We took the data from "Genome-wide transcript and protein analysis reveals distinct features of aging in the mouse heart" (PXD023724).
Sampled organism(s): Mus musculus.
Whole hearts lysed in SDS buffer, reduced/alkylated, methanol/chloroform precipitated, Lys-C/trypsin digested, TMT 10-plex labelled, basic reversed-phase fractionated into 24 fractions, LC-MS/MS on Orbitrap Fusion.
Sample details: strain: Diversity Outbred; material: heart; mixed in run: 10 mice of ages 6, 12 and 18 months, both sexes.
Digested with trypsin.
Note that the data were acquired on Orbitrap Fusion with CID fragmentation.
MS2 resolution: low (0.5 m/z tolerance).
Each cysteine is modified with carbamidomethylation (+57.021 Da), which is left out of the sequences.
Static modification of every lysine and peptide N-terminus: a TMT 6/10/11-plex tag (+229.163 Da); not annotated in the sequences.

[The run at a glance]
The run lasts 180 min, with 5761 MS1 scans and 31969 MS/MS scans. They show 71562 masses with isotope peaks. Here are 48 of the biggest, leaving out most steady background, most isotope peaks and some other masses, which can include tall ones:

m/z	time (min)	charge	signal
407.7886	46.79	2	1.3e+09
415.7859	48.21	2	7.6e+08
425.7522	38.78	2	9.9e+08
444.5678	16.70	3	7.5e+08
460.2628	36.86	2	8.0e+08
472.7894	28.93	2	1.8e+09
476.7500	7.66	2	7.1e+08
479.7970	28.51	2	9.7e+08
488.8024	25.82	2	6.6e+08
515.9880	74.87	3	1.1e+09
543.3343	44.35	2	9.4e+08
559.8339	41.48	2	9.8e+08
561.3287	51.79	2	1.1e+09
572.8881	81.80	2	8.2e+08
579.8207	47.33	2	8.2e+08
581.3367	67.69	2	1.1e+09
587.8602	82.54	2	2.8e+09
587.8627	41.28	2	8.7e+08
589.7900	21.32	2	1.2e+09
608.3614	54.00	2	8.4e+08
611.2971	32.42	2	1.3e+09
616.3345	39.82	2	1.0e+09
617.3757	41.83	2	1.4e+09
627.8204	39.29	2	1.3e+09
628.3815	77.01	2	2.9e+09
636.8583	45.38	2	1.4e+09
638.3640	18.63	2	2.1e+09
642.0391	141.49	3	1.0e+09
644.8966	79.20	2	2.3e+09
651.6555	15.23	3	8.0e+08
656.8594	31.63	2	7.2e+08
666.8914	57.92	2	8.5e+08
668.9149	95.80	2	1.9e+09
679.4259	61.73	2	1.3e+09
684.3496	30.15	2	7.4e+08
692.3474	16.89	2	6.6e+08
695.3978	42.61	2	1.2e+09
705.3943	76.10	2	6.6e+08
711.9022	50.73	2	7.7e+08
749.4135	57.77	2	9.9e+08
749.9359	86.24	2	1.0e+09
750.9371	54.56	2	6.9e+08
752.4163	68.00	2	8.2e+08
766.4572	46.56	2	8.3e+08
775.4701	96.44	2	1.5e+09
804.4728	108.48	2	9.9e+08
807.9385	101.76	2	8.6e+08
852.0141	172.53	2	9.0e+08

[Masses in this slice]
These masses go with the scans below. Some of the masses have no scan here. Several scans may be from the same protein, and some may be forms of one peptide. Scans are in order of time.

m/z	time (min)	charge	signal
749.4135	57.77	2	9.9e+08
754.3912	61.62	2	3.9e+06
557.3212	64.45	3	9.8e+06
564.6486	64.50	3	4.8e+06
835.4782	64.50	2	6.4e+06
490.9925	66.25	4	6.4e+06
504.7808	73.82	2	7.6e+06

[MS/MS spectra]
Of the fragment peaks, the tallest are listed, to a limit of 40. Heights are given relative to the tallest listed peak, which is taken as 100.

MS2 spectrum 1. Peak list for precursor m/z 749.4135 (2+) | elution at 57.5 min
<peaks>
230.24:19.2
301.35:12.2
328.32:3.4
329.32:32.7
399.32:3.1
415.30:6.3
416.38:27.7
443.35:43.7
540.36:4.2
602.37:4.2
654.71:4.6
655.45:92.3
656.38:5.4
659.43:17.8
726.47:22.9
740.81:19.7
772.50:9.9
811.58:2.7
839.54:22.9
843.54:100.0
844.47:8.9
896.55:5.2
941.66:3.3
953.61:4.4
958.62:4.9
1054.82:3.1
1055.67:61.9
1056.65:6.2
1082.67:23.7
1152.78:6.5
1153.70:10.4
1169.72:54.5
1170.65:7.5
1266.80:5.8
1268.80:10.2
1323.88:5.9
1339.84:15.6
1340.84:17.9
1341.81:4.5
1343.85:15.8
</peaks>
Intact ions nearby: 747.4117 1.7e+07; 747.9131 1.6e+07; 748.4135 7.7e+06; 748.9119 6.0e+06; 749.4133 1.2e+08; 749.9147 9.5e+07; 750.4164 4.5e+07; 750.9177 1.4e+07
Top candidate: VNPDAIGGEALGR 0.99
From: a variant or close relative of Hemoglobin subunit beta-1 (Hbb-b1, P02088)
Marked peaks: a_1 (301.35) | y_3-NH3 (328.32) | b_1 (329.32) | y_4-NH3 (399.32) | a_2 (415.30) | y_4 (416.38) | b_2 (443.35) | b_3 (540.36) | y_6 (602.37) | b_4 (655.45) | b_4 13C (656.38) | y_7 (659.43) | b_5 (726.47) | p-H2O++ (740.81) | y_8 (772.50) | a_6 (811.58) | b_6 (839.54) | y_9 (843.54) | y_9 13C (844.47) | b_7 (896.55) | y_10-NH3 (941.66) | b_8 (953.61) | y_10 (958.62) | y_11 (1055.67) | y_11 13C (1056.65) | b_9 (1082.67) | y_12-NH3 (1152.78) | b_10 (1153.70) | y_12 (1169.72) | y_12 13C (1170.65) | b_11 (1266.80) | b_12 (1323.88)

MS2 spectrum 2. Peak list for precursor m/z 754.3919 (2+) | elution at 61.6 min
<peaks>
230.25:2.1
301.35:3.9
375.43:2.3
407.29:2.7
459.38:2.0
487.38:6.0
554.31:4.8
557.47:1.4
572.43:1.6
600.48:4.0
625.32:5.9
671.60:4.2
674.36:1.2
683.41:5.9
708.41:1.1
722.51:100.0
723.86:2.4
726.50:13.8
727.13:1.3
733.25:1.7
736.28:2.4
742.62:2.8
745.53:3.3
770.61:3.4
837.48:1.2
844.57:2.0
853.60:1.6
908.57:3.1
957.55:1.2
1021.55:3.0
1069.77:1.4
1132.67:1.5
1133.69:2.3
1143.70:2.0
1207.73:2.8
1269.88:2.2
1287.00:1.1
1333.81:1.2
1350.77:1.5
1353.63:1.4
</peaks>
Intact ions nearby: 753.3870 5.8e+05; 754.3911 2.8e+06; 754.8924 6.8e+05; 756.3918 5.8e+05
Top candidate: AWIAVM[Oxidation]SEAER 0.99
From: Protein kinase C and casein kinase substrate in neurons protein 2 (Pacsin2, Q9WVE8)
Marked peaks: b_1 (301.35) | y_3 (375.43) | a_2 (459.38) | b_3 (600.48) | b_4 (671.60) | a_5 (742.62) | p-H2O++ (745.53) | b_5 (770.61) | y_8 (908.57) | y_9 (1021.55) | b_8 (1133.69) | y_10 (1207.73) | b_10 (1333.81)

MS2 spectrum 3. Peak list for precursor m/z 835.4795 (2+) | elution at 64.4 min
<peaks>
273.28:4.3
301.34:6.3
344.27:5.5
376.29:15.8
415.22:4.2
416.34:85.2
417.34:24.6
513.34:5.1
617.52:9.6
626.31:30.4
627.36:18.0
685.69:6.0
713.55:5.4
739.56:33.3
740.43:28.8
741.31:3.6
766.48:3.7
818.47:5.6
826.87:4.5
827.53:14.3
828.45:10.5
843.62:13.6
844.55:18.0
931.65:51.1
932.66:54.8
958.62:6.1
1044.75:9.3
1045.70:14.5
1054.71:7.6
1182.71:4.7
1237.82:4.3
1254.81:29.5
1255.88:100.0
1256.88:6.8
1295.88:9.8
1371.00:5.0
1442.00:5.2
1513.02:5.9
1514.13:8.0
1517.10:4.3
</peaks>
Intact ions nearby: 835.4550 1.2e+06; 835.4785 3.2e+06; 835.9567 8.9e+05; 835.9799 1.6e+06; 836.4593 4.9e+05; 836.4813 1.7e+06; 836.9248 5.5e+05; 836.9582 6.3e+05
Top candidate: ADPSLNPEQLK 0.98
From: Protein kinase C and casein kinase substrate in neurons protein 2 (Pacsin2, Q9WVE8)
Marked peaks: a_1 (273.28) | b_1 (301.34) | y_1 (376.29) | b_2 (416.34) | b_2 13C (417.34) | b_3 (513.34) | y_3 (617.52) | y_10++ (685.69) | b_5 (713.55) | b_6 (827.53) | y_5 (843.62) | y_9-NH3 (1237.82) | y_9 (1254.81)

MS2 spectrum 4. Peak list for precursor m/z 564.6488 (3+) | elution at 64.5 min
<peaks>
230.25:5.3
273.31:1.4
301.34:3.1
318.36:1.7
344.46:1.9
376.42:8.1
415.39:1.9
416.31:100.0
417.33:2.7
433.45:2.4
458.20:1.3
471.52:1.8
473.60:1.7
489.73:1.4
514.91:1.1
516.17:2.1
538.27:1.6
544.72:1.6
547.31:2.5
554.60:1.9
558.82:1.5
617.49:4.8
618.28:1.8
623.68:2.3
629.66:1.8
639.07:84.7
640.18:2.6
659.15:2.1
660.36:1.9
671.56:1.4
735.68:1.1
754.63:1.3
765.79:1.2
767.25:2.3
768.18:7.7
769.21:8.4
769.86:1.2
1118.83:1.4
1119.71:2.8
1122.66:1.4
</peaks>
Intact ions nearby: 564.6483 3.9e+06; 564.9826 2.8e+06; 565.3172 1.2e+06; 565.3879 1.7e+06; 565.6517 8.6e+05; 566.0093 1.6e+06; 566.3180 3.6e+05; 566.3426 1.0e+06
Compared with scan 3, the neutral mass is about 21.98 Da heavier. Shared peaks include that scan's b_1, b_2, y_1 and y_3.
Top candidate: ADPSLNPEQLK plus a sodium ion in place of a proton (+21.982 Da), site not determined 0.90
From: Protein kinase C and casein kinase substrate in neurons protein 2 (Pacsin2, Q9WVE8)
Marked peaks: b_1 (301.34) | y_1 (376.42) | b_2 (416.31) | b_2 13C (417.33) | y_5++ (433.45) | y_7++ (547.31) | y_3 (617.49) | y_9++ (639.07) | b_10++ (659.15)

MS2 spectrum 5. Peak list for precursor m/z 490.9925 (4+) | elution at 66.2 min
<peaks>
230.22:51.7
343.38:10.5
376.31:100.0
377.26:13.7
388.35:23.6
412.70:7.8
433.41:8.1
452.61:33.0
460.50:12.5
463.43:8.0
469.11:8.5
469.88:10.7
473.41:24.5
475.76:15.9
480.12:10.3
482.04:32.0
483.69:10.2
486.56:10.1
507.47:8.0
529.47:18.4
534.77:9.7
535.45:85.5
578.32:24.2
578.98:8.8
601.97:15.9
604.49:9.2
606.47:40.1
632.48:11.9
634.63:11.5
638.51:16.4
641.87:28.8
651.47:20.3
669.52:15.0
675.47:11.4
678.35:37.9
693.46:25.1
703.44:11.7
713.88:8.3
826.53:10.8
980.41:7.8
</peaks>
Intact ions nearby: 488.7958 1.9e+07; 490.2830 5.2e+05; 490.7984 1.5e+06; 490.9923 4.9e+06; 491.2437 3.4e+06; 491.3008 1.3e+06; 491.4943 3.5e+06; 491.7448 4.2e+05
Top candidate: unassigned

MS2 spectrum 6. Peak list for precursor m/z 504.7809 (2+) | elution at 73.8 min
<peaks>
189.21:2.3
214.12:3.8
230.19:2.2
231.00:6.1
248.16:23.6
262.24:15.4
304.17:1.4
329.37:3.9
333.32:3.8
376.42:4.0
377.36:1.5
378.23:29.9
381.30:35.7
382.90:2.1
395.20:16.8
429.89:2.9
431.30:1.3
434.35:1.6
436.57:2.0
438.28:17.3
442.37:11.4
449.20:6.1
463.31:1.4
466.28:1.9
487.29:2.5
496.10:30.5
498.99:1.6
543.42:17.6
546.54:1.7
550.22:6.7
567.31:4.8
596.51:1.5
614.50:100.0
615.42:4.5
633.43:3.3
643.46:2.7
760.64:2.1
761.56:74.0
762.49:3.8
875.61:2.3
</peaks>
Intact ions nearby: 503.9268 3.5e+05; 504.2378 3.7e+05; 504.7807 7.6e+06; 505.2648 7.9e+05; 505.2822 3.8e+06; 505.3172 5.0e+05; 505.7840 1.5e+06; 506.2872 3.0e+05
Top candidate: VITAFND 0.99
From: Hemoglobin subunit beta-1 (Hbb-b1, P02088) (or a close relative)
Marked peaks: y_2-H2O (230.19) | y_2 (248.16) | b_1 (329.37) | y_3-NH3 (378.23) | y_3 (395.20) | b_2 (442.37) | y_4-NH3 (449.20) | p-H2O++ (496.10) | b_3 (543.42) | y_5-NH3 (550.22) | y_5 (567.31) | b_4 (614.50) | b_4 13C (615.42) | b_5 (761.56) | b_5 13C (762.49) | b_6 (875.61)

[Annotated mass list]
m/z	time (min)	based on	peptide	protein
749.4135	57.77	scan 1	VNPDAIGGEALGR	a variant or close relative of Hbb-b1
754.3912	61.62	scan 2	AWIAVM[Oxidation]SEAER	Pacsin2
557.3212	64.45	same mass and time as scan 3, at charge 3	ADPSLNPEQLK	Pacsin2
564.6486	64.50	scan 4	ADPSLNPEQLK + a sodium ion in place of a proton (+21.982 Da) (site open)	Pacsin2
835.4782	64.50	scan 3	ADPSLNPEQLK	Pacsin2
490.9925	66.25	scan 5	unknown	-
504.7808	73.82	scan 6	VITAFND	Hbb-b1 (or a close relative)

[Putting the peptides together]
- Scans 1 and 6: 2 peptides of Hemoglobin subunit beta-1 (Hbb-b1, P02088) or of its close relatives.
- Scans 2, 3 and 4: 2 peptides of Protein kinase C and casein kinase substrate in neurons protein 2 (Pacsin2, Q9WVE8). These scans cover residues 82-92 and 178-188 of its 486 residues.